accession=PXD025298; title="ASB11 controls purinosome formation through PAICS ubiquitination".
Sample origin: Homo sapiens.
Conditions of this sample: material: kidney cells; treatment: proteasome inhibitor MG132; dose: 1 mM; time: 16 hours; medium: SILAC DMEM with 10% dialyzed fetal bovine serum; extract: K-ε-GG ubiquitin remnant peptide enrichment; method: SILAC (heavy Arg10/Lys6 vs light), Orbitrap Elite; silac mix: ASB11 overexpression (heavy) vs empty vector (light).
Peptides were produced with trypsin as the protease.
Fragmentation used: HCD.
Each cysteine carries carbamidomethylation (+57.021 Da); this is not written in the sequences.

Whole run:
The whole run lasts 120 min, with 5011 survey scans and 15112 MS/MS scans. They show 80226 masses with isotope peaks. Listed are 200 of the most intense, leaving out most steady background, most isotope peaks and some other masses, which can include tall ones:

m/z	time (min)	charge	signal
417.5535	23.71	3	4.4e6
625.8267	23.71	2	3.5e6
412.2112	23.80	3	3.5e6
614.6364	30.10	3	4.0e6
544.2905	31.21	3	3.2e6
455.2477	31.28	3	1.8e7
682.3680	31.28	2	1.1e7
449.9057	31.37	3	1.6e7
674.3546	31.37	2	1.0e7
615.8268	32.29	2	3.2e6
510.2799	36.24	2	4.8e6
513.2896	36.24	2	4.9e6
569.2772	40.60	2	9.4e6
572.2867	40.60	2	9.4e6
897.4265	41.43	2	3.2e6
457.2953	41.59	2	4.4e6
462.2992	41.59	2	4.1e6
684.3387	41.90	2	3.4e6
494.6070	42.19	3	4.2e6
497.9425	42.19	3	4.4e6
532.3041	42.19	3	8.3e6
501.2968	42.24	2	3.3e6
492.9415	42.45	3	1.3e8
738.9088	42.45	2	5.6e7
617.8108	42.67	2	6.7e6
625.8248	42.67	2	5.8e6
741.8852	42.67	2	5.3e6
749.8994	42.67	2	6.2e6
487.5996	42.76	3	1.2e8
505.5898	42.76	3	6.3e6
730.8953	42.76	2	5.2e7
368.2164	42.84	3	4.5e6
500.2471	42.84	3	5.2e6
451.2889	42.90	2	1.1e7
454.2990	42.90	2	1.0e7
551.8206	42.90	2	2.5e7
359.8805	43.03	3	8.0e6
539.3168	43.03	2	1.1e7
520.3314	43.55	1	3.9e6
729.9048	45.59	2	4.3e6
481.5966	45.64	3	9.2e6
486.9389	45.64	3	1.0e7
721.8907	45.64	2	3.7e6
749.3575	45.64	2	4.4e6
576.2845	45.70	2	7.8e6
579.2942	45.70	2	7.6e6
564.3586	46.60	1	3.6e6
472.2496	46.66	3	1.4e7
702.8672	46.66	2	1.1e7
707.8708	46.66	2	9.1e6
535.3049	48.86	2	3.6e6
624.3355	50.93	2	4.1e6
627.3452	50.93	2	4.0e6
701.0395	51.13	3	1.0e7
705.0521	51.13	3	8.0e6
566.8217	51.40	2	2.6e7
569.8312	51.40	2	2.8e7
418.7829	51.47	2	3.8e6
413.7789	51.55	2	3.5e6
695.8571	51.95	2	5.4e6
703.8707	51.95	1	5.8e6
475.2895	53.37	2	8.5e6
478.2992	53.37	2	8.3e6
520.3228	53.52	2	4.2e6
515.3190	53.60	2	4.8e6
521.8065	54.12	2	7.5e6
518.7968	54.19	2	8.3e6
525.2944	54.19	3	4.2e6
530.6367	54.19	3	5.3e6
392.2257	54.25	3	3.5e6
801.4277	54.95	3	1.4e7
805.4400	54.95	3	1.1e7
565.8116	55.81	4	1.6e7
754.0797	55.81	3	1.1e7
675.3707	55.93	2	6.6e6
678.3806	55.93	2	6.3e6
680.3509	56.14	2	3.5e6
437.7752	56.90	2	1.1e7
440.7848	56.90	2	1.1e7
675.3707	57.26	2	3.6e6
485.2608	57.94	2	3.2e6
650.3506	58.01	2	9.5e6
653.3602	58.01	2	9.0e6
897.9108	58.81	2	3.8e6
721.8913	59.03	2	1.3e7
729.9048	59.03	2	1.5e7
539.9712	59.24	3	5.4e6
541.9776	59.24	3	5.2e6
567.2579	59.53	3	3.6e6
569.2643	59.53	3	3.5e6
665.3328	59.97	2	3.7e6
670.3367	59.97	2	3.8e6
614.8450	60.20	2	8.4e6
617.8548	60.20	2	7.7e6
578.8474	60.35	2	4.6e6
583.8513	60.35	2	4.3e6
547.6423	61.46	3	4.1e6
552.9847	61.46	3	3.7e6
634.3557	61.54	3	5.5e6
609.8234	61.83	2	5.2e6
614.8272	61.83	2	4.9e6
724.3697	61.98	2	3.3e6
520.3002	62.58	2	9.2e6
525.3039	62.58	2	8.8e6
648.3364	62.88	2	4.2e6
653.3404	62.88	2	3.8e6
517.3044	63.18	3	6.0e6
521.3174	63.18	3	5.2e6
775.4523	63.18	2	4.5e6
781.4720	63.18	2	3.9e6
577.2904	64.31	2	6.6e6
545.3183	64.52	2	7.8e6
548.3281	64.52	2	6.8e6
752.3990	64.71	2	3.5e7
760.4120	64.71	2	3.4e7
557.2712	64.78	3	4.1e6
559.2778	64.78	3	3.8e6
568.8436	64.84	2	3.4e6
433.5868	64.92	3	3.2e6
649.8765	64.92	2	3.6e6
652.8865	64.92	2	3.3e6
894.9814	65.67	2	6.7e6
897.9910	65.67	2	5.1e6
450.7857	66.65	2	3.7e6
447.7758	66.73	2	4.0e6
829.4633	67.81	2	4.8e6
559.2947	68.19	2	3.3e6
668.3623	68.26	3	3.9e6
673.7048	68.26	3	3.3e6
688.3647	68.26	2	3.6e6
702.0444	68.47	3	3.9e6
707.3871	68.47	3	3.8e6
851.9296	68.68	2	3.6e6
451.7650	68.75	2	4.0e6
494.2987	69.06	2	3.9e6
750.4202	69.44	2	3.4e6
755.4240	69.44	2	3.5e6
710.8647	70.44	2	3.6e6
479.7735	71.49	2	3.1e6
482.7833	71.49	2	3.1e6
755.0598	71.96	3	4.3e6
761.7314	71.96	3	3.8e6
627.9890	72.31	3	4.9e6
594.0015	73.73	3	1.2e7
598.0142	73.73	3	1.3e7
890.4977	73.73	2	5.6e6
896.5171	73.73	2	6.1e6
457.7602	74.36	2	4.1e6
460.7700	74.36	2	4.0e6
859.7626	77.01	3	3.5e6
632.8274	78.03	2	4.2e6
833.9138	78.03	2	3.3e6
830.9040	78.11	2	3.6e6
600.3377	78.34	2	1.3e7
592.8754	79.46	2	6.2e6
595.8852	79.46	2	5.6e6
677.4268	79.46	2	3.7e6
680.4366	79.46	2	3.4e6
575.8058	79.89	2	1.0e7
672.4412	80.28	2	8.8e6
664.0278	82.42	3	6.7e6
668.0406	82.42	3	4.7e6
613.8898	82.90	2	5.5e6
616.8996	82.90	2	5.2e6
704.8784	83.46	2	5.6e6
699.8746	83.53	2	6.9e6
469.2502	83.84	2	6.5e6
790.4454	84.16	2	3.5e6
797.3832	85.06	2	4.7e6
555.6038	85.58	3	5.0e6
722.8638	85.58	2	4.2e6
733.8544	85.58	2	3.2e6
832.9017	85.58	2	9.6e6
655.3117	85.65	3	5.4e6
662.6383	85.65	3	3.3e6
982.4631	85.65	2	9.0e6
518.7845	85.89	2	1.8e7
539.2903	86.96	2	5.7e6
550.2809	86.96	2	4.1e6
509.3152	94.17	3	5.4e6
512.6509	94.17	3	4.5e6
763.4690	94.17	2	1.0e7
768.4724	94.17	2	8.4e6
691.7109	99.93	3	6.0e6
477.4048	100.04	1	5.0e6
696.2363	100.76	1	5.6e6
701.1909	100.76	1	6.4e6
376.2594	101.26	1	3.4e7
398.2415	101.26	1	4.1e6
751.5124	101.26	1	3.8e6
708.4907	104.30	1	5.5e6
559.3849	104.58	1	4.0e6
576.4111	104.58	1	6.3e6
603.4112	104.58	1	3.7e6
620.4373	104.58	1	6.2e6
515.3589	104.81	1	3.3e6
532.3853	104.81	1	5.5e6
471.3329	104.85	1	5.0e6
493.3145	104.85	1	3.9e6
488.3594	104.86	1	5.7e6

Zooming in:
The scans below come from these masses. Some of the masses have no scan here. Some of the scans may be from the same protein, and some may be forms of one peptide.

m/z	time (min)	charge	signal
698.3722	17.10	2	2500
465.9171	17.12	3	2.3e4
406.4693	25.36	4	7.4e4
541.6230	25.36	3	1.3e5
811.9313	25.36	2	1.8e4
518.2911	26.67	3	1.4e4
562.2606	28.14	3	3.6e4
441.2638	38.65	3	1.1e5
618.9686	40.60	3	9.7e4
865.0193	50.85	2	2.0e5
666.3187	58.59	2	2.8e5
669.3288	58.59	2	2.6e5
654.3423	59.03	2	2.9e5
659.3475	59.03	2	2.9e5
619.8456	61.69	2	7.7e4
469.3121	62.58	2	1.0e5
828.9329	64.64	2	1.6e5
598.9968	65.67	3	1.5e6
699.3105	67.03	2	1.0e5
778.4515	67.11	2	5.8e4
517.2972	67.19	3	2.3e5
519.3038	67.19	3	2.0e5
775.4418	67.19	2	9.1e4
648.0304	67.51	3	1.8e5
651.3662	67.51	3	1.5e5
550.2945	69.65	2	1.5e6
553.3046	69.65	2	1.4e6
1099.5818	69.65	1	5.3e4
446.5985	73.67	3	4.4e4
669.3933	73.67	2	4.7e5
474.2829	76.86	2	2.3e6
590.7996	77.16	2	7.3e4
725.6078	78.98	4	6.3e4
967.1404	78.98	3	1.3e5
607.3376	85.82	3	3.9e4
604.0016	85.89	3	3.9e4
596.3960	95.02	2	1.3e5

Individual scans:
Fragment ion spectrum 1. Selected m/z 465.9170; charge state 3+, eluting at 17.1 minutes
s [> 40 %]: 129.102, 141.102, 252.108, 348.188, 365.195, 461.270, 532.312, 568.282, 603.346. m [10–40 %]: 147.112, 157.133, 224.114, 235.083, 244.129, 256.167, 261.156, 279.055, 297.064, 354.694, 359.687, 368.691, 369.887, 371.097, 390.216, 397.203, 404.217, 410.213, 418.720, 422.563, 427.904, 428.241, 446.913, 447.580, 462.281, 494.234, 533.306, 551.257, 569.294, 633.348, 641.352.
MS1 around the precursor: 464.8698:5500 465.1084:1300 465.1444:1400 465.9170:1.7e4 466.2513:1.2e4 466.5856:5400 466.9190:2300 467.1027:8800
Peptide matches:
* NHLEGK[GG]AAISNK - 0.99
From: Bifunctional phosphoribosylaminoimidazole carboxylase/phosphoribosylaminoimidazole succinocarboxamide synthetase (PAICS, P22234)
Marked peaks:
ion	m/z
y1-H2O	129.10
y1	147.11
a2	224.11
b2-NH3	235.08
y2-NH3	244.13
b2	252.11
int AAI	256.17
y2	261.16
y3	348.19
b3	365.20
b6^2	397.20
y11^3	427.90
y11^3 iso1	428.24
y4	461.27
y4 iso1	462.28
b4	494.23
y5	532.31
y5 iso1	533.31
b5	551.26
y6	603.35
y11^2	641.35

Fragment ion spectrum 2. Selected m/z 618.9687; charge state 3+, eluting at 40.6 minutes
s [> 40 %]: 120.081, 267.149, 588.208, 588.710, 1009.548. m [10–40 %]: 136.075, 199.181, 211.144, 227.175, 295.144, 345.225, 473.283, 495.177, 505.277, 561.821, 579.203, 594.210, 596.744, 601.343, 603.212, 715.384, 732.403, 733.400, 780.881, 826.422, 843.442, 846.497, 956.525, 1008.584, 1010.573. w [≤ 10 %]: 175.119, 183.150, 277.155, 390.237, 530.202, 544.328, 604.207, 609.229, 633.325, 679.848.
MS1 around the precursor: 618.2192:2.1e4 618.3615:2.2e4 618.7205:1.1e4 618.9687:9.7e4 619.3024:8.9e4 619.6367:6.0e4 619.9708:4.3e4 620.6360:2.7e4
Peptide matches:
* FFSDCK[GG]IQNGAQGIR - 0.99
From: Heterogeneous nuclear ribonucleoprotein H (HNRNPH1, P31943)
Marked peaks:
ion	m/z
imm(F)	120.08
y1	175.12
a2	267.15
b2	295.14
y3	345.23
y4	473.28
y6	601.34
y11^2	679.85
y7	715.38
y13^2	780.88
y8-NH3	826.42
y8	843.44
y9	956.53

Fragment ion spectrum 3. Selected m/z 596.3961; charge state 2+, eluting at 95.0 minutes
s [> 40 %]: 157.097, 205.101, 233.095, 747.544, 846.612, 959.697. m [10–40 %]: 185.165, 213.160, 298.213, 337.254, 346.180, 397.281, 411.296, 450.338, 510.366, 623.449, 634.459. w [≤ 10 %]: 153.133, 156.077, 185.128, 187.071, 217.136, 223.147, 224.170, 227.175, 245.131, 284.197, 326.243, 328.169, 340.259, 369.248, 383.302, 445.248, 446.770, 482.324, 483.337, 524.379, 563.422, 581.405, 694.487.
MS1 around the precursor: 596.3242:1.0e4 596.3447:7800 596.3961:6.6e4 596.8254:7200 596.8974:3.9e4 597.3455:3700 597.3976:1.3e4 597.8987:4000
Peptide matches:
* TMLVLALLLAK[Label:13C(6)] - 0.99
From: BH3-interacting domain death agonist (BID, P55957)
Marked peaks:
ion	m/z
y1	153.13
int LA	185.13
int LV-CO	185.17
a2	205.10
int LV	213.16
int ML-CO	217.14
y2	224.17
int LL	227.18
b2	233.10
int ML	245.13
int VLA	284.20
int LAL	298.21
int LVL	326.24
b3-H2O	328.17
y3	337.25
int LLL	340.26
b3	346.18
int LVLA	397.28
int LALL	411.30
b4	445.25
y4	450.34
y5	563.42
y6	634.46
y7	747.54
y8	846.61
y9	959.70

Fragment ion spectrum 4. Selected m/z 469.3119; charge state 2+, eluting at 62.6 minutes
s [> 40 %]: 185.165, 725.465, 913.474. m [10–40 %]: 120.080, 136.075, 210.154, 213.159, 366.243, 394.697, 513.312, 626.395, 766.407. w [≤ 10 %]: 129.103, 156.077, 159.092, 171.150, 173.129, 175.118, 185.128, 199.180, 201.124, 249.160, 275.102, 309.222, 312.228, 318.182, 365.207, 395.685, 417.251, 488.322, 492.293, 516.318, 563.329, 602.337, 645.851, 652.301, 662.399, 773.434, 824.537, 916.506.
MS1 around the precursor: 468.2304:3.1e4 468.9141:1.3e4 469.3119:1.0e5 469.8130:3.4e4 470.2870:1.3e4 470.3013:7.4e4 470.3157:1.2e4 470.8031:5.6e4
Peptide matches:
* LVVLFGVGK[Label:13C(6)] - 0.99
From: Mediator of RNA polymerase II transcription subunit 12 (MED12, Q93074)
Marked peaks:
ion	m/z
imm(F)	120.08
a2	185.17
y2	210.15
b2	213.16
y3	309.22
b3	312.23
int LFG	318.18
y4	366.24
int VLFG	417.25
y5	513.31
y6	626.40
y7	725.47
y8	824.54

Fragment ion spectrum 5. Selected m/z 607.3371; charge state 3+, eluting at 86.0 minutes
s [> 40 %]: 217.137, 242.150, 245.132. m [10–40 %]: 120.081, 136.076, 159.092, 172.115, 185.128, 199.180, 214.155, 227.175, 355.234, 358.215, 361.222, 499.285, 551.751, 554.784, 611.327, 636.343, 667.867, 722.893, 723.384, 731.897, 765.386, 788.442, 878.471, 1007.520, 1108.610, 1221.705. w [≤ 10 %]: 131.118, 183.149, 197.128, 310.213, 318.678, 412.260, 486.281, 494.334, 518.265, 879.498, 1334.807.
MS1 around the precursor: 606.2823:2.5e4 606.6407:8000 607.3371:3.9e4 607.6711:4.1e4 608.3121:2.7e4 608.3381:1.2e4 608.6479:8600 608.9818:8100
Peptide matches:
* MLIQILTELEHSGIGR[Label:13C(6)15N(4)] - 0.99
From: Serine/threonine-protein kinase mTOR (MTOR, P42345)
Marked peaks:
ion	m/z
y1	185.13
int LI-CO	199.18
a2	217.14
int LI	227.18
y2	242.15
b2	245.13
y6^2	318.68
y3	355.23
b3	358.22
y4	412.26
b4	486.28
y5	499.29
y10^2	554.78
y11^2	611.33
y6	636.34
y12^2	667.87
y13-H2O^2	722.89
y13-NH3^2	723.38
y13^2	731.90
y7	765.39
y14^2	788.44
y8	878.47
y9	1007.52

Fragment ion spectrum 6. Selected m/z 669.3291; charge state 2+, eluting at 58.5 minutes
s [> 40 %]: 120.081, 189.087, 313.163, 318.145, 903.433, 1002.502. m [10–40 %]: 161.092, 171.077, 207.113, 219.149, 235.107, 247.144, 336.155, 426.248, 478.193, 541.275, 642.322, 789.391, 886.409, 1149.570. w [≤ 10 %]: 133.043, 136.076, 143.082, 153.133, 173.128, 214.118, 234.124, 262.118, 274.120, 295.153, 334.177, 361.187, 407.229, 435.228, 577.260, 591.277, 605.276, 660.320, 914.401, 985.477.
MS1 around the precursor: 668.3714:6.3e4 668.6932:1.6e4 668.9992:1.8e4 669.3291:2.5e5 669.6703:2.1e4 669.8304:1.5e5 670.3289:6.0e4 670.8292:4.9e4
Peptide matches:
* TSFVNFTDICK[Label:13C(6)] - 0.99
From: Eukaryotic translation initiation factor 2 subunit 2 (EIF2S2, P20042)
Marked peaks:
ion	m/z
imm(F)	120.08
imm(C(cam))	133.04
y1	153.13
a2	161.09
b2-H2O	171.08
b2	189.09
int SF-CO	207.11
int VN	214.12
int FV-CO	219.15
int NF-CO	234.12
int SF	235.11
int FV	247.14
int NF	262.12
int IC	274.12
y2-H2O	295.15
y2	313.16
b3-H2O	318.15
int SFV	334.18
b3	336.16
int FVN	361.19
a4	407.23
y3	426.25
b4	435.23
int NFTD	478.19
y4	541.28
y5	642.32
parent-H2O^2	660.32
y6	789.39
y7-NH3	886.41
y7	903.43
y8-NH3	985.48
y8	1002.50
y9	1149.57

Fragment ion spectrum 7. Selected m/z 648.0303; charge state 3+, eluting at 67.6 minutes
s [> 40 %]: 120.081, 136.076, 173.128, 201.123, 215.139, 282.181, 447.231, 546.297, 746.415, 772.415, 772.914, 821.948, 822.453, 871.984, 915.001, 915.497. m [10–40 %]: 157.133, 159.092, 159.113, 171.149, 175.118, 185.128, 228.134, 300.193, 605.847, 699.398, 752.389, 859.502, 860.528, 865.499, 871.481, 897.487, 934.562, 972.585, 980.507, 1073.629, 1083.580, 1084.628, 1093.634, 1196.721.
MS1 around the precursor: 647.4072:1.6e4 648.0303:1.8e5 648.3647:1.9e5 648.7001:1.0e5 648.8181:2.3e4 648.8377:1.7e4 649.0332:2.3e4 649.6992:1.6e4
Peptide matches:
* LSVVFGEHTLLVTVSGQR - 0.99
From: Ragulator complex protein LAMTOR4 (LAMTOR4, Q0VGL1)
Marked peaks:
ion	m/z
imm(F)	120.08
a2	173.13
y1	175.12
b2	201.12
int TL	215.14
b3-H2O	282.18
b3	300.19
y4	447.23
y5	546.30
y11^2	605.85
y7	746.42
y14^2	772.42
y15^2	821.95
y15^2 iso1	822.45
y8	859.50
y16^2	871.48
y17^2	915.00
y17^2 iso1	915.50
y9	972.59
y10	1073.63
b10	1083.58

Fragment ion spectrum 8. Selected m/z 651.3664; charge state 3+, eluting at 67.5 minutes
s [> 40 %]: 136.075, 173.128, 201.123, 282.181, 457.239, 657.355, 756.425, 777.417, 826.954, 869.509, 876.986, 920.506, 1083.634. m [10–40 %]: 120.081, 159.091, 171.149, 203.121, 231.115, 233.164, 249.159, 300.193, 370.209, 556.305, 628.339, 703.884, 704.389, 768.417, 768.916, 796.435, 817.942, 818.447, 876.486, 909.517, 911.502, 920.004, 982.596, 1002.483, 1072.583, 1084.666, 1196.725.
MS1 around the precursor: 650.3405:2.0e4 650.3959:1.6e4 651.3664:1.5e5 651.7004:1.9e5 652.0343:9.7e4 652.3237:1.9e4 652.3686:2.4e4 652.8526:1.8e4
Compared with scan 7, the neutral mass is about 10.01 Da heavier. Shared peaks include scan 7's b2 and b3. Moved by the same mass: that scan's y4 to 457.24, y5 to 556.31, y7 to 756.43, y8 to 869.51, y9 to 982.60.
Peptide matches:
* LSVVFGEHTLLVTVSGQR[Label:13C(6)15N(4)] - 0.99
From: Ragulator complex protein LAMTOR4 (LAMTOR4, Q0VGL1)
Marked peaks:
ion	m/z
imm(F)	120.08
a2	173.13
b2	201.12
b3-H2O	282.18
b3	300.19
y3	370.21
y4	457.24
y5	556.31
y6	657.36
y13^2	703.88
y13^2 iso1	704.39
y7	756.43
y14-H2O^2	768.42
y14-H2O^2 iso1	768.92
y14^2	777.42
y15-H2O^2	817.94
y15-NH3^2	818.45
y15^2	826.95
y8	869.51
y16^2	876.49
y16^2 iso1	876.99
y17^2	920.00
y17^2 iso1	920.51
y9	982.60
y10	1083.63

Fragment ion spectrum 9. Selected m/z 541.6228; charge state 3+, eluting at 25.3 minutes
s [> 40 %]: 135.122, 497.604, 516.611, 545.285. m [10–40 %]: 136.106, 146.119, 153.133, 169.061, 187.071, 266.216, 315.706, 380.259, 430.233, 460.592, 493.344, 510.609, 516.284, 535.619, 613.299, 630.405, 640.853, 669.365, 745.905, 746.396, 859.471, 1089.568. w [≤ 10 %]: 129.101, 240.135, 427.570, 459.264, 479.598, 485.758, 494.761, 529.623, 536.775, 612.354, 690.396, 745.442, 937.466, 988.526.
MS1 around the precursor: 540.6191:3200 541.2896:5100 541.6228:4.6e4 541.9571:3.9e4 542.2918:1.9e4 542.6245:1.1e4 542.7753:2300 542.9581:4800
Peptide matches:
* EGVK[Label:13C(6)]TENNDHINLK[Label:13C(6)] - 0.98
From: Small ubiquitin-related modifier 2 (SUMO2, P61956)
Marked peaks:
ion	m/z
y1-H2O	135.12
y1-NH3	136.11
y1	153.13
b2-H2O	169.06
b2	187.07
y2	266.22
y5^2	315.71
y3	380.26
y12^3	479.60
y4	493.34
parent-H2O^3	535.62
b11-H2O^2	613.30
y5	630.41
y11^2	669.37
y7	859.47

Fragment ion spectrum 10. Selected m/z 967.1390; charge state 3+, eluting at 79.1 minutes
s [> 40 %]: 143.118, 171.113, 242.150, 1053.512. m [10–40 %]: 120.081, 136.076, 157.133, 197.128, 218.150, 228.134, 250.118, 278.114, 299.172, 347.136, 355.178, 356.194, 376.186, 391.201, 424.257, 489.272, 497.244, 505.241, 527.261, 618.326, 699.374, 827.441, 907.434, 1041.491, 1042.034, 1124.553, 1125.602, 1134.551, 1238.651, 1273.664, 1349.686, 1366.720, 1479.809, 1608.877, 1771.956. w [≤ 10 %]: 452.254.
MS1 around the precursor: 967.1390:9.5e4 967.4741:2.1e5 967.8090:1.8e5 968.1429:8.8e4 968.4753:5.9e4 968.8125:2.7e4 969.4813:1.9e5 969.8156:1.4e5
Peptide matches:
* GLALNYSVFYYEIQNAPEQACHLAK - 0.90
From: 14-3-3 protein gamma (YWHAG, P61981)
Marked peaks:
ion	m/z
imm(F)	120.08
imm(Y)	136.08
a2	143.12
b2	171.11
y2	218.15
int LN	228.13
b3	242.15
int NY-CO	250.12
int NY	278.11
int ALN	299.17
int IQN	356.19
int LNY	391.20
b5-NH3	452.25
int YSVF	497.24
y9^2	527.26
y17^2	1041.49
y9	1053.51
y10	1124.55
y19^2	1134.55

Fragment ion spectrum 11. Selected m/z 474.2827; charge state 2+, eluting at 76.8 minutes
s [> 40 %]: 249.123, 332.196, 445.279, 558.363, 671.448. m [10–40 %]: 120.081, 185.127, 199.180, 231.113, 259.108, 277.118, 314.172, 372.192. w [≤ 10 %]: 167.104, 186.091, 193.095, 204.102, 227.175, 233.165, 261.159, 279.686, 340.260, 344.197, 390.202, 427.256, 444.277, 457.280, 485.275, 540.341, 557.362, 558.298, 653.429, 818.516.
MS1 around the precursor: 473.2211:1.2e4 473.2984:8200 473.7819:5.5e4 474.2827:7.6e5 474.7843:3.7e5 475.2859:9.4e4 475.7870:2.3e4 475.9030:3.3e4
Peptide matches:
* EFLLIFR[Label:13C(6)15N(4)] - 0.99
From: EF-hand domain-containing protein D2 (EFHD2, Q96C19)
Marked peaks:
ion	m/z
imm(F)	120.08
y1	185.13
int LL-CO	199.18
int LL	227.18
int FL-CO	233.17
a2	249.12
b2-H2O	259.11
int FL	261.16
b2	277.12
y4^2	279.69
y2	332.20
int LLI	340.26
b3-H2O	372.19
b3	390.20
y3	445.28
b4-H2O	485.28
y4	558.36
y5	671.45
y6	818.52

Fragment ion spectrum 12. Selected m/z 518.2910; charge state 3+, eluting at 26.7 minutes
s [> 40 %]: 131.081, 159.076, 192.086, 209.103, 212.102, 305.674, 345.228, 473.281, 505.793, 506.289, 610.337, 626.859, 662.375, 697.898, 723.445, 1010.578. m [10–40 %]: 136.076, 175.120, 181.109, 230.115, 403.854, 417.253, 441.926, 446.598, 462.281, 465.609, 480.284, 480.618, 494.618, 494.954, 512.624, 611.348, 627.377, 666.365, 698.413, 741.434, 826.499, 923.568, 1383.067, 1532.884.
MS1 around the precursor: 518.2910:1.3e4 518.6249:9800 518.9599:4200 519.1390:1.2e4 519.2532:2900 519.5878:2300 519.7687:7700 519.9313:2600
Peptide matches:
* ASAAK[GG]SSLIHQGIR - 0.99
From: Cell division cycle protein 20 homolog (CDC20, Q12834)
Marked peaks:
ion	m/z
a2	131.08
b2	159.08
y1	175.12
b3-H2O	212.10
b3	230.12
y5^2	305.67
y3	345.23
y11^3	441.93
y8^2	462.28
y12^3	465.61
y4	473.28
y13^3	494.62
y13^3 iso1	494.95
y9^2	505.79
y9^2 iso1	506.29
parent-NH3^3	512.62
y5	610.34
y5 iso1	611.35
y10^2	626.86
y11^2	662.38
y12^2	697.90
y6	723.45
y13^2	741.43
y8	923.57
y9	1010.58

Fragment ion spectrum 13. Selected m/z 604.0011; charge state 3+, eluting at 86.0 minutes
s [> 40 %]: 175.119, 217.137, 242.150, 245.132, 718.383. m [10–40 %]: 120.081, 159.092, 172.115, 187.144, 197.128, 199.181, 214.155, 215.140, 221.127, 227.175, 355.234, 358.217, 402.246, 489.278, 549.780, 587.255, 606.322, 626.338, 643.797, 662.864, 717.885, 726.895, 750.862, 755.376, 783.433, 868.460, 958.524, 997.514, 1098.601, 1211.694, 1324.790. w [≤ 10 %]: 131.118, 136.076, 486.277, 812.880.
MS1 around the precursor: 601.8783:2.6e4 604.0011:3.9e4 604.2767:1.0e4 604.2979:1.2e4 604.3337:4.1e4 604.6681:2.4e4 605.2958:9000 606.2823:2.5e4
Against scan 5, the neutral mass is about 10.01 Da lighter. Shared peaks include scan 5's b2, b3 and b4. Shifted by that mass: scan 5's y1 to 175.12, y4 to 402.25, y5 to 489.28, y6 to 626.34, y7 to 755.38.
Peptide matches:
* MLIQILTELEHSGIGR - 0.99
From: Serine/threonine-protein kinase mTOR (MTOR, P42345)
Marked peaks:
ion	m/z
y1	175.12
int LT-CO	187.14
int LT-H2O	197.13
int LI-CO	199.18
int IQ-CO	214.16
int LT	215.14
a2	217.14
int LI	227.18
int IQ	242.15
b2	245.13
int LIQ	355.23
b3	358.22
y4	402.25
b4	486.28
y5	489.28
y10^2	549.78
y11^2	606.32
y6	626.34
y12^2	662.86
y13-H2O^2	717.89
y13-NH3^2	718.38
y13^2	726.90
y7	755.38
y14^2	783.43
y8	868.46
y9	997.51

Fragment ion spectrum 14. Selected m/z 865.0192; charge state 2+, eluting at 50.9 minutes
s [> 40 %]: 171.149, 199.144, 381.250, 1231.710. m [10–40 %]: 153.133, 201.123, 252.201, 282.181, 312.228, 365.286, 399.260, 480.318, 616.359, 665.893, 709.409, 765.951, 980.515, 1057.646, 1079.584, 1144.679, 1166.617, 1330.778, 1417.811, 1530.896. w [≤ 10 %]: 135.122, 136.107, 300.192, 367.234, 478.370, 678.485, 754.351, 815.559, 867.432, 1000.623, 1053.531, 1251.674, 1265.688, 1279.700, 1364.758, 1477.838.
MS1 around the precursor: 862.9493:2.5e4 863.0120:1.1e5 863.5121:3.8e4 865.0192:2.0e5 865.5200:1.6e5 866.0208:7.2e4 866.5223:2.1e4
Peptide matches:
* VVLSVSSGGQHTVLLVK[Label:13C(6)] - 0.99
From: Regulator of chromosome condensation (RCC1, P18754)
Marked peaks:
ion	m/z
y1-H2O	135.12
y1-NH3	136.11
y1	153.13
a2	171.15
b2	199.14
int LS	201.12
y2	252.20
int VLS-H2O	282.18
int VLS	300.19
b3	312.23
y3	365.29
b4-H2O	381.25
b4	399.26
y4	478.37
b5-H2O	480.32
y12^2	616.36
y13^2	665.89
y6	678.49
y14^2	709.41
y15^2	765.95
y9	1000.62
y10	1057.65
y11	1144.68
y12	1231.71
b13	1251.67
y13	1330.78
b14	1364.76
y14	1417.81
b15	1477.84
y15	1530.90

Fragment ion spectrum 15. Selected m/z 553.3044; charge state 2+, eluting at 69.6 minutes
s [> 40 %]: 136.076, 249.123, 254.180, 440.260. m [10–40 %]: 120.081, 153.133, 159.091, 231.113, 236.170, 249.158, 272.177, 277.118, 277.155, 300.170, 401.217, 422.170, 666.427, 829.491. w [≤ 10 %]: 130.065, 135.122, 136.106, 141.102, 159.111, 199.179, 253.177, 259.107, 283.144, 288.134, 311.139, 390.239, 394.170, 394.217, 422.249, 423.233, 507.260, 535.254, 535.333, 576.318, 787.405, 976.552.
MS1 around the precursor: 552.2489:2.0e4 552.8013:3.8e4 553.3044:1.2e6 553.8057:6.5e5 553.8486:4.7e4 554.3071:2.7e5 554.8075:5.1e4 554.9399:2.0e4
Peptide matches:
* EFYILWTK[Label:13C(6)] - 0.99
From: Calpain-2 catalytic subunit (CAPN2, P17655)
Marked peaks:
ion	m/z
imm(F)	120.08
y1-H2O	135.12
imm(Y)	136.08
y1-NH3	136.11
y1	153.13
imm(W)	159.09
y2-H2O	236.17
a2	249.12
int YI-CO	249.16
y2	254.18
b2-H2O	259.11
int LW-CO	272.18
b2	277.12
int YI	277.16
int FY-CO	283.14
int WT	288.13
int LW	300.17
int FY	311.14
int YIL	390.24
int LWT	401.22
b3-H2O	422.17
y3-H2O	422.25
y3-NH3	423.23
y3	440.26
b4-H2O	535.25
y4-H2O	535.33
int YILW	576.32
y5	666.43
y6	829.49
y7	976.55

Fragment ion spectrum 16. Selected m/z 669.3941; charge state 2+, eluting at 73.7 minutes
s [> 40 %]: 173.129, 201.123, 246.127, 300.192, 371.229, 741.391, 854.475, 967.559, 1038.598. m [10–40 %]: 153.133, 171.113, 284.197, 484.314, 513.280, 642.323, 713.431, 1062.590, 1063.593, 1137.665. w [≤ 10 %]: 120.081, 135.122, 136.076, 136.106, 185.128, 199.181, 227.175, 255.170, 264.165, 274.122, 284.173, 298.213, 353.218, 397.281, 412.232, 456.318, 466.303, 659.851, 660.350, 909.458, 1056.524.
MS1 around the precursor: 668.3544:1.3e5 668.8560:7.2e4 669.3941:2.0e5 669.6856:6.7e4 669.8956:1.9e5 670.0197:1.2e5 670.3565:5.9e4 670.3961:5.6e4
Peptide matches:
* SLVALLVETQMK[Label:13C(6)] - 0.99
From: SWI/SNF complex subunit SMARCC1 (SMARCC1, Q92922) (or a close relative)
Marked peaks:
ion	m/z
y1-H2O	135.12
y1-NH3	136.11
y1	153.13
int VA	171.11
a2	173.13
int AL	185.13
int LL-CO	199.18
b2	201.12
int LL	227.18
y2	284.17
int LVA	284.20
int ALL	298.21
b3	300.19
b4-H2O	353.22
b4	371.23
int LVAL	397.28
y3	412.23
a5	456.32
b5-H2O	466.30
b5	484.31
y4	513.28
y5	642.32
y6	741.39
y7	854.48
y8	967.56
y9	1038.60
y10	1137.67

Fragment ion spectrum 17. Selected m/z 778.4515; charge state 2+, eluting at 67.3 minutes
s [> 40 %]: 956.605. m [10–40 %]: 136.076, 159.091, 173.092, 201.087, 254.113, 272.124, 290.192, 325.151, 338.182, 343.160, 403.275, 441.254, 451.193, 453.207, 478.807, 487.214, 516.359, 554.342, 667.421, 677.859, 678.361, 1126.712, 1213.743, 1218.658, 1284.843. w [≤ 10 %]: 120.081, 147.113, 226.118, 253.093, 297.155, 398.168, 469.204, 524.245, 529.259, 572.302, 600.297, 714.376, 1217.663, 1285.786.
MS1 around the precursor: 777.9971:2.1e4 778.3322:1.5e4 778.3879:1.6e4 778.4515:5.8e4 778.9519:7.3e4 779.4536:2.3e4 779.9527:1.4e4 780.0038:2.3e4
Peptide matches:
* EAAASGLPLMVIIHK[Label:13C(6)] - 0.99
From: Thioredoxin domain-containing protein 12 (TXNDC12, O95881)
Marked peaks:
ion	m/z
a2	173.09
b2	201.09
b3-H2O	254.11
b3	272.12
y2	290.19
b4-H2O	325.15
b4	343.16
y3	403.28
int PLMV	441.25
b6-H2O	469.20
y8^2	478.81
b6	487.21
y4	516.36
int PLMVI	554.34
a7	572.30
b7	600.30
int PLMVII	667.42
y8	956.61
y10	1126.71
y11	1213.74

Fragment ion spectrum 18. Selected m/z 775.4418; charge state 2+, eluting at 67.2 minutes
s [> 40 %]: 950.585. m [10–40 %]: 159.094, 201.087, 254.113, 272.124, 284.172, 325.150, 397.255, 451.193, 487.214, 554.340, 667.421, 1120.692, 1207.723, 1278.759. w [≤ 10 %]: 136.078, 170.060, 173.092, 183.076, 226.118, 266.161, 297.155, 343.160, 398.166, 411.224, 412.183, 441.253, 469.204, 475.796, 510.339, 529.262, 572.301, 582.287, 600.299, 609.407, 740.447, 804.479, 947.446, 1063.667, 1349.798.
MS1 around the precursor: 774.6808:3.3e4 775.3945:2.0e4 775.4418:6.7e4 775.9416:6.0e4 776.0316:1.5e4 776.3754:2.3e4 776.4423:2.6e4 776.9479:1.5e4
Compared with scan 17, the neutral mass is about 6.02 Da lighter. Shared peaks include that scan's b2, b3, b4, b6 and b7. Shifted by that mass, divided by the ion's charge: scan 17's y2 to 284.17, y3 to 397.26, y4 to 510.34, y8 to 950.59, y8^2 to 475.80.
Peptide matches:
* EAAASGLPLMVIIHK - 0.99
From: Thioredoxin domain-containing protein 12 (TXNDC12, O95881)
Marked peaks:
ion	m/z
a2	173.09
b2-H2O	183.08
b2	201.09
b3-H2O	254.11
y2-H2O	266.16
b3	272.12
y2	284.17
b4-H2O	325.15
b4	343.16
y3	397.26
b5-H2O	412.18
int PLMV	441.25
b6-H2O	469.20
y8^2	475.80
b6	487.21
y4	510.34
int PLMVI	554.34
a7	572.30
b7-H2O	582.29
b7	600.30
y5	609.41
int PLMVII	667.42
y6	740.45
y8	950.59
y9	1063.67
y10	1120.69
y11	1207.72
y12	1278.76
y13	1349.80

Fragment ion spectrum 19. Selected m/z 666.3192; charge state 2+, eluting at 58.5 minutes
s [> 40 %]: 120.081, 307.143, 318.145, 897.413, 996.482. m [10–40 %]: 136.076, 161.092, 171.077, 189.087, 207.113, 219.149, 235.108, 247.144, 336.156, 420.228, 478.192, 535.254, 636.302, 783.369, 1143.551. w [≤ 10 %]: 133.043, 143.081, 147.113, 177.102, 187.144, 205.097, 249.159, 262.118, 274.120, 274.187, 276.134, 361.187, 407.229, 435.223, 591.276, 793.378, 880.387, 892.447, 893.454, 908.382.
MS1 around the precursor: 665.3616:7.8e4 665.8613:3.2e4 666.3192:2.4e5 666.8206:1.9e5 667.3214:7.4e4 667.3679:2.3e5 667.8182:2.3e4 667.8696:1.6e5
Compared with scan 6, this peptide measures about 6.02 Da lighter. Shared peaks include that scan's b2, b3 and b4. Shifted by that mass: that scan's y1 to 147.11, y2 to 307.14, y3 to 420.23, y4 to 535.25, y5 to 636.30.
Peptide matches:
* TSFVNFTDICK - 0.99
From: Eukaryotic translation initiation factor 2 subunit 2 (EIF2S2, P20042)
Marked peaks:
ion	m/z
imm(F)	120.08
imm(C(cam))	133.04
y1	147.11
a2	161.09
b2-H2O	171.08
b2	189.09
int SF-CO	207.11
int FV-CO	219.15
int SF	235.11
int FV	247.14
int NF	262.12
int IC	274.12
y2	307.14
b3-H2O	318.15
b3	336.16
int FVN	361.19
a4	407.23
y3	420.23
b4	435.22
int NFTD	478.19
y4	535.25
y5	636.30
y6	783.37
y7-NH3	880.39
y7	897.41
y8	996.48
y9	1143.55

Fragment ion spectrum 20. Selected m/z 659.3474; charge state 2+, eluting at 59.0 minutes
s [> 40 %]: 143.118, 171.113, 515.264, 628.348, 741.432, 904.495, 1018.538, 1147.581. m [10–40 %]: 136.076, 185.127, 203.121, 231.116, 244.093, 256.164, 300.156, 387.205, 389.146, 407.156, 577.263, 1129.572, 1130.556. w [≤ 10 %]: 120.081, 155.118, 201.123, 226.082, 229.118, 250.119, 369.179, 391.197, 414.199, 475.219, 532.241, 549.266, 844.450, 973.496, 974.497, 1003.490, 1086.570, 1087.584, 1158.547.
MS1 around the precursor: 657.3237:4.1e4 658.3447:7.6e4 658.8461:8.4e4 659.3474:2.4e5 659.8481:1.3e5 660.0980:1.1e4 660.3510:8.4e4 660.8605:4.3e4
Peptide matches:
* AVENYLIQMAR[Label:13C(6)15N(4)] - 0.99
From: Programmed cell death protein 5 (PDCD5, O14737)
Marked peaks:
ion	m/z
imm(Y)	136.08
a2	143.12
b2	171.11
y1	185.13
int VE-CO	201.12
int EN-H2O	226.08
int VE	229.12
int EN	244.09
y2	256.16
b3	300.16
y3	387.21
int ENY-H2O	389.15
int NYL	391.20
int ENY	407.16
b4	414.20
y4	515.26
a5	549.27
b5	577.26
y5	628.35
y6	741.43
y7	904.50
y8	1018.54
y9-H2O	1129.57
y9-NH3	1130.56
y9	1147.58

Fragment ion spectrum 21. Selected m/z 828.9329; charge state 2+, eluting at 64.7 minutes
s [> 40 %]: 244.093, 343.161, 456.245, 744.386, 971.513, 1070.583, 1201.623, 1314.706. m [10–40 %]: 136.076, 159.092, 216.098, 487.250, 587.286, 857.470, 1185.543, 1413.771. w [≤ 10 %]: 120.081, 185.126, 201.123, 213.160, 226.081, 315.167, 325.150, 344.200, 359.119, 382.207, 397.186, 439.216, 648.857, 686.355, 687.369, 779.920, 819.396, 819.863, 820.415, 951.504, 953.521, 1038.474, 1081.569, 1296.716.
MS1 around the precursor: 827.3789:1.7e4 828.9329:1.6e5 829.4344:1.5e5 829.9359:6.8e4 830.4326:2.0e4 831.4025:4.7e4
Peptide matches:
* NEVLMVNIGSLSTGGR[Label:13C(6)15N(4)] - 0.99
From: Eukaryotic translation initiation factor 2 subunit 3B (EIF2S3B, Q2VIR3) (or a close relative)
Marked peaks:
ion	m/z
y1	185.13
int SL	201.12
int VL	213.16
a2	216.10
b2-H2O	226.08
b2	244.09
a3	315.17
b3-H2O	325.15
b3	343.16
int VLM	344.20
y4-H2O	382.21
b4-NH3	439.22
b4	456.25
y5	487.25
b5	587.29
y13-H2O^2	648.86
b6	686.36
y7	687.37
y8	744.39
parent-NH3^2	820.42
y9	857.47
y10	971.51
y11	1070.58
y12	1201.62
y13	1314.71
y14	1413.77

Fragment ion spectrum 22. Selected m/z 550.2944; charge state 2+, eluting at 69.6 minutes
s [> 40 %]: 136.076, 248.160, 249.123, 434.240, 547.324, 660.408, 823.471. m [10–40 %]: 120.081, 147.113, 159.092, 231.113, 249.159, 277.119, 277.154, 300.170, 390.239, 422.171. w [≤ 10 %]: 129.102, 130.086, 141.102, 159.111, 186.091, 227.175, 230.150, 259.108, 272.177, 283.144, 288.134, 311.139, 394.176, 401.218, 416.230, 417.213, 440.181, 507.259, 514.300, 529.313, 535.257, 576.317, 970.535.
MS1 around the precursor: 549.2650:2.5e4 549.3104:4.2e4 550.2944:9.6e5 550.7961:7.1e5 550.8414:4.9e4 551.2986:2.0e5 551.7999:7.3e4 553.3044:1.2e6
Against scan 15, this peptide measures about 6.02 Da lighter. Shared peaks include that scan's b2. Moved by the same mass: that scan's y1 to 147.11, y2 to 248.16, y3 to 434.24, y5 to 660.41, y6 to 823.47.
Peptide matches:
* EFYILWTK - 0.99
From: Calpain-2 catalytic subunit (CAPN2, P17655)
Marked peaks:
ion	m/z
imm(F)	120.08
y1-H2O	129.10
y1-NH3	130.09
imm(Y)	136.08
y1	147.11
imm(W)	159.09
int IL	227.18
y2-H2O	230.15
y2	248.16
a2	249.12
int YI-CO	249.16
b2-H2O	259.11
int LW-CO	272.18
b2	277.12
int YI	277.15
int FY-CO	283.14
int WT	288.13
int LW	300.17
int FY	311.14
int YIL	390.24
int LWT	401.22
y3-H2O	416.23
y3-NH3	417.21
b3-H2O	422.17
y3	434.24
b3	440.18
int ILWT	514.30
y4-H2O	529.31
b4-H2O	535.26
y4	547.32
int YILW	576.32
y5	660.41
y6	823.47
y7	970.54

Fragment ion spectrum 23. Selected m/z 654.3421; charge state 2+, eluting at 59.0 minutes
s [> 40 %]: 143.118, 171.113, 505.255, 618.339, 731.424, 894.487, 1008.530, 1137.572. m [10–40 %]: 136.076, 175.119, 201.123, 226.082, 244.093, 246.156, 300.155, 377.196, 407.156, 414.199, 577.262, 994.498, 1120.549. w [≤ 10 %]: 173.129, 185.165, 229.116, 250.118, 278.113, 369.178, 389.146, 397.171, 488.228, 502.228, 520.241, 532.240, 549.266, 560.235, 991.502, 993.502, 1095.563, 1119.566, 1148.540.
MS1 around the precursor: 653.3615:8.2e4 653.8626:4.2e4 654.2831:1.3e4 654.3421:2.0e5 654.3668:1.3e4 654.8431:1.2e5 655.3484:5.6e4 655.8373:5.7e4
Relative to scan 20, the neutral mass is about 10.01 Da lighter. The peaks in common include scan 20's b2, b3, b4 and b5. Moved by the same mass: scan 20's y1 to 175.12, y2 to 246.16, y3 to 377.20, y4 to 505.26, y5 to 618.34.
Peptide matches:
* AVENYLIQMAR - 0.99
From: Programmed cell death protein 5 (PDCD5, O14737)
Marked peaks:
ion	m/z
imm(Y)	136.08
a2	143.12
b2	171.11
y1	175.12
int VE-CO	201.12
int EN-H2O	226.08
int VE	229.12
int EN	244.09
y2	246.16
int NY-CO	250.12
int NY	278.11
b3	300.16
y3	377.20
int ENY-H2O	389.15
b4-NH3	397.17
int ENY	407.16
b4	414.20
y4-NH3	488.23
y4	505.26
int ENYL	520.24
a5	549.27
b5-NH3	560.24
b5	577.26
y5	618.34
y6	731.42
y7	894.49
y8-NH3	991.50
y8	1008.53
y9-H2O	1119.57
y9-NH3	1120.55
y9	1137.57

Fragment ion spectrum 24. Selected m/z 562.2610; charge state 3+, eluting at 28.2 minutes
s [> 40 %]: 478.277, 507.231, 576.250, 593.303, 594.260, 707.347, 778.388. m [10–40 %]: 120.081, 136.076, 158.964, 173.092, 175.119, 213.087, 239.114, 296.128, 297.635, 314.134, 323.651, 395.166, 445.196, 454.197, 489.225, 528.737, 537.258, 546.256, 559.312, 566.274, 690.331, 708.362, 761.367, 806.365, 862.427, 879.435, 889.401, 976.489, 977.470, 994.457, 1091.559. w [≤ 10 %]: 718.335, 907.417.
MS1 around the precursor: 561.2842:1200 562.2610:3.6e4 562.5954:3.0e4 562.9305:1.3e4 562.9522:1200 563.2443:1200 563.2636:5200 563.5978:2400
Peptide matches:
* HTGPNSPDTANDGFVR - 0.99
From: Heterogeneous nuclear ribonucleoprotein H (HNRNPH1, P31943) (or a close relative)
Marked peaks:
ion	m/z
imm(F)	120.08
int TA	173.09
y1	175.12
int PD	213.09
b2	239.11
int PDT-H2O	296.13
b6^2	297.64
int PDT	314.13
b8-NH3^2	395.17
b9-H2O^2	445.20
b9^2	454.20
y4	478.28
b5-H2O	489.23
b5	507.23
y10-H2O^2	537.26
y10^2	546.26
a6	566.27
b6-H2O	576.25
y5	593.30
b6	594.26
y6-NH3	690.33
y6	707.35
y6 iso1	708.36
y7-NH3	761.37
y7	778.39
y8	879.44
y9	994.46

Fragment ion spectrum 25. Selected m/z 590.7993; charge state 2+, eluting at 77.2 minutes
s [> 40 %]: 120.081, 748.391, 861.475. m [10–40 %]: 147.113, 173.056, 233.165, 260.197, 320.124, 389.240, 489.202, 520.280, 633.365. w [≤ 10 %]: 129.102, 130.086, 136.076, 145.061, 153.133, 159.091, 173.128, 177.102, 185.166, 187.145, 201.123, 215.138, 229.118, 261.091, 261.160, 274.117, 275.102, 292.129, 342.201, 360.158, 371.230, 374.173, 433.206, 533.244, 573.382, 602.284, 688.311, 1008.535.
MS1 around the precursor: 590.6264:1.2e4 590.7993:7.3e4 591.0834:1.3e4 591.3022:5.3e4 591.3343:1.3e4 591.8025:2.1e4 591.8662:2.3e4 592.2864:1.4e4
Peptide matches:
* DGFIDLMELK - 0.99
From: EF-hand domain-containing protein D2 (EFHD2, Q96C19) (or a close relative)
Marked peaks:
ion	m/z
imm(F)	120.08
y1-H2O	129.10
y1-NH3	130.09
a2	145.06
y1	147.11
b2	173.06
int ID-CO	201.12
int ID	229.12
int FI-CO	233.17
y2	260.20
int ME	261.09
int FI	261.16
a3	292.13
b3	320.12
int IDL	342.20
int DLM	360.16
y3-H2O	371.23
int LME	374.17
y3	389.24
b4	433.21
int DLME	489.20
y4	520.28
y5	633.37
y6	748.39
y7	861.48
y8	1008.54

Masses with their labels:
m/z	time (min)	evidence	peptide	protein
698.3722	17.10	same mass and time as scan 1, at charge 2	NHLEGK[GG]AAISNK	PAICS
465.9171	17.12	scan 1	NHLEGK[GG]AAISNK	PAICS
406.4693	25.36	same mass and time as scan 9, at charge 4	EGVK[Label:13C(6)]TENNDHINLK[Label:13C(6)]	SUMO2
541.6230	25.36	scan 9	EGVK[Label:13C(6)]TENNDHINLK[Label:13C(6)]	SUMO2
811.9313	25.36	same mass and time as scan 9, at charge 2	EGVK[Label:13C(6)]TENNDHINLK[Label:13C(6)]	SUMO2
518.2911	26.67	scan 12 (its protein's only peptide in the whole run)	ASAAK[GG]SSLIHQGIR	CDC20 (rests on one peptide)
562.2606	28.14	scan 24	HTGPNSPDTANDGFVR	HNRNPH1 (or a close relative)
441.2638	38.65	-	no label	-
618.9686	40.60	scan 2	FFSDCK[GG]IQNGAQGIR	HNRNPH1
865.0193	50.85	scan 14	VVLSVSSGGQHTVLLVK[Label:13C(6)]	RCC1
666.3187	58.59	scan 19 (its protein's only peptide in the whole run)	TSFVNFTDICK	EIF2S2 (rests on one peptide)
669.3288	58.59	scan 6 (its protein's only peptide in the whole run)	TSFVNFTDICK[Label:13C(6)]	EIF2S2 (rests on one peptide)
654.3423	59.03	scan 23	AVENYLIQMAR	PDCD5
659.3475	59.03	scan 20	AVENYLIQMAR[Label:13C(6)15N(4)]	PDCD5
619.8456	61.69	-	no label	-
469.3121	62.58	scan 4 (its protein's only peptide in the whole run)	LVVLFGVGK[Label:13C(6)]	MED12 (rests on one peptide)
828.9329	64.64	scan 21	NEVLMVNIGSLSTGGR[Label:13C(6)15N(4)]	EIF2S3B (or a close relative)
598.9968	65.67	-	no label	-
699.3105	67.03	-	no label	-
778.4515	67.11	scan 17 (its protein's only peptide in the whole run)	EAAASGLPLMVIIHK[Label:13C(6)]	TXNDC12 (rests on one peptide)
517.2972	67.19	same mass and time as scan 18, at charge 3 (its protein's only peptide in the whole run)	EAAASGLPLMVIIHK	TXNDC12 (rests on one peptide)
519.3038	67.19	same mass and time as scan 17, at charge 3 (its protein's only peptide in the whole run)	EAAASGLPLMVIIHK[Label:13C(6)]	TXNDC12 (rests on one peptide)
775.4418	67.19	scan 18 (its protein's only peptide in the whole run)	EAAASGLPLMVIIHK	TXNDC12 (rests on one peptide)
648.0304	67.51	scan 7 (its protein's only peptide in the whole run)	LSVVFGEHTLLVTVSGQR	LAMTOR4 (rests on one peptide)
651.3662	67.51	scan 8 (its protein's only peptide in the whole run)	LSVVFGEHTLLVTVSGQR[Label:13C(6)15N(4)]	LAMTOR4 (rests on one peptide)
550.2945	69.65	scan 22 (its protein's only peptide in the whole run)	EFYILWTK	CAPN2 (rests on one peptide)
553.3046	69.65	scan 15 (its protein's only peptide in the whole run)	EFYILWTK[Label:13C(6)]	CAPN2 (rests on one peptide)
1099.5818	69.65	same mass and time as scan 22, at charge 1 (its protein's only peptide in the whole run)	EFYILWTK	CAPN2 (rests on one peptide)
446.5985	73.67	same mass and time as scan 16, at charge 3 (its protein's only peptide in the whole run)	SLVALLVETQMK[Label:13C(6)]	SMARCC1 (or a close relative) (rests on one peptide)
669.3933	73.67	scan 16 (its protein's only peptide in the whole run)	SLVALLVETQMK[Label:13C(6)]	SMARCC1 (or a close relative) (rests on one peptide)
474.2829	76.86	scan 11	EFLLIFR[Label:13C(6)15N(4)]	EFHD2
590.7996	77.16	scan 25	DGFIDLMELK	EFHD2 (or a close relative)
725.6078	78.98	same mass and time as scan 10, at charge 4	GLALNYSVFYYEIQNAPEQACHLAK	YWHAG
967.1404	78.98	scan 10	GLALNYSVFYYEIQNAPEQACHLAK	YWHAG
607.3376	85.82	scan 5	MLIQILTELEHSGIGR[Label:13C(6)15N(4)]	MTOR
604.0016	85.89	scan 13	MLIQILTELEHSGIGR	MTOR
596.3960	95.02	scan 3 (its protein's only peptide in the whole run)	TMLVLALLLAK[Label:13C(6)]	BID (rests on one peptide)

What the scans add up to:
- Scans 2 and 24: 2 peptides of Heterogeneous nuclear ribonucleoprotein H (HNRNPH1, P31943). These scans cover residues 30-44 and 99-114 of its 449 residues. 1 of the peptides could also come from a close relative.
- Scans 11 and 25: 2 peptides of EF-hand domain-containing protein D2 (EFHD2, Q96C19). These scans cover residues 109-118 and 152-158 of its 240 residues. 1 of the peptides could also come from a close relative.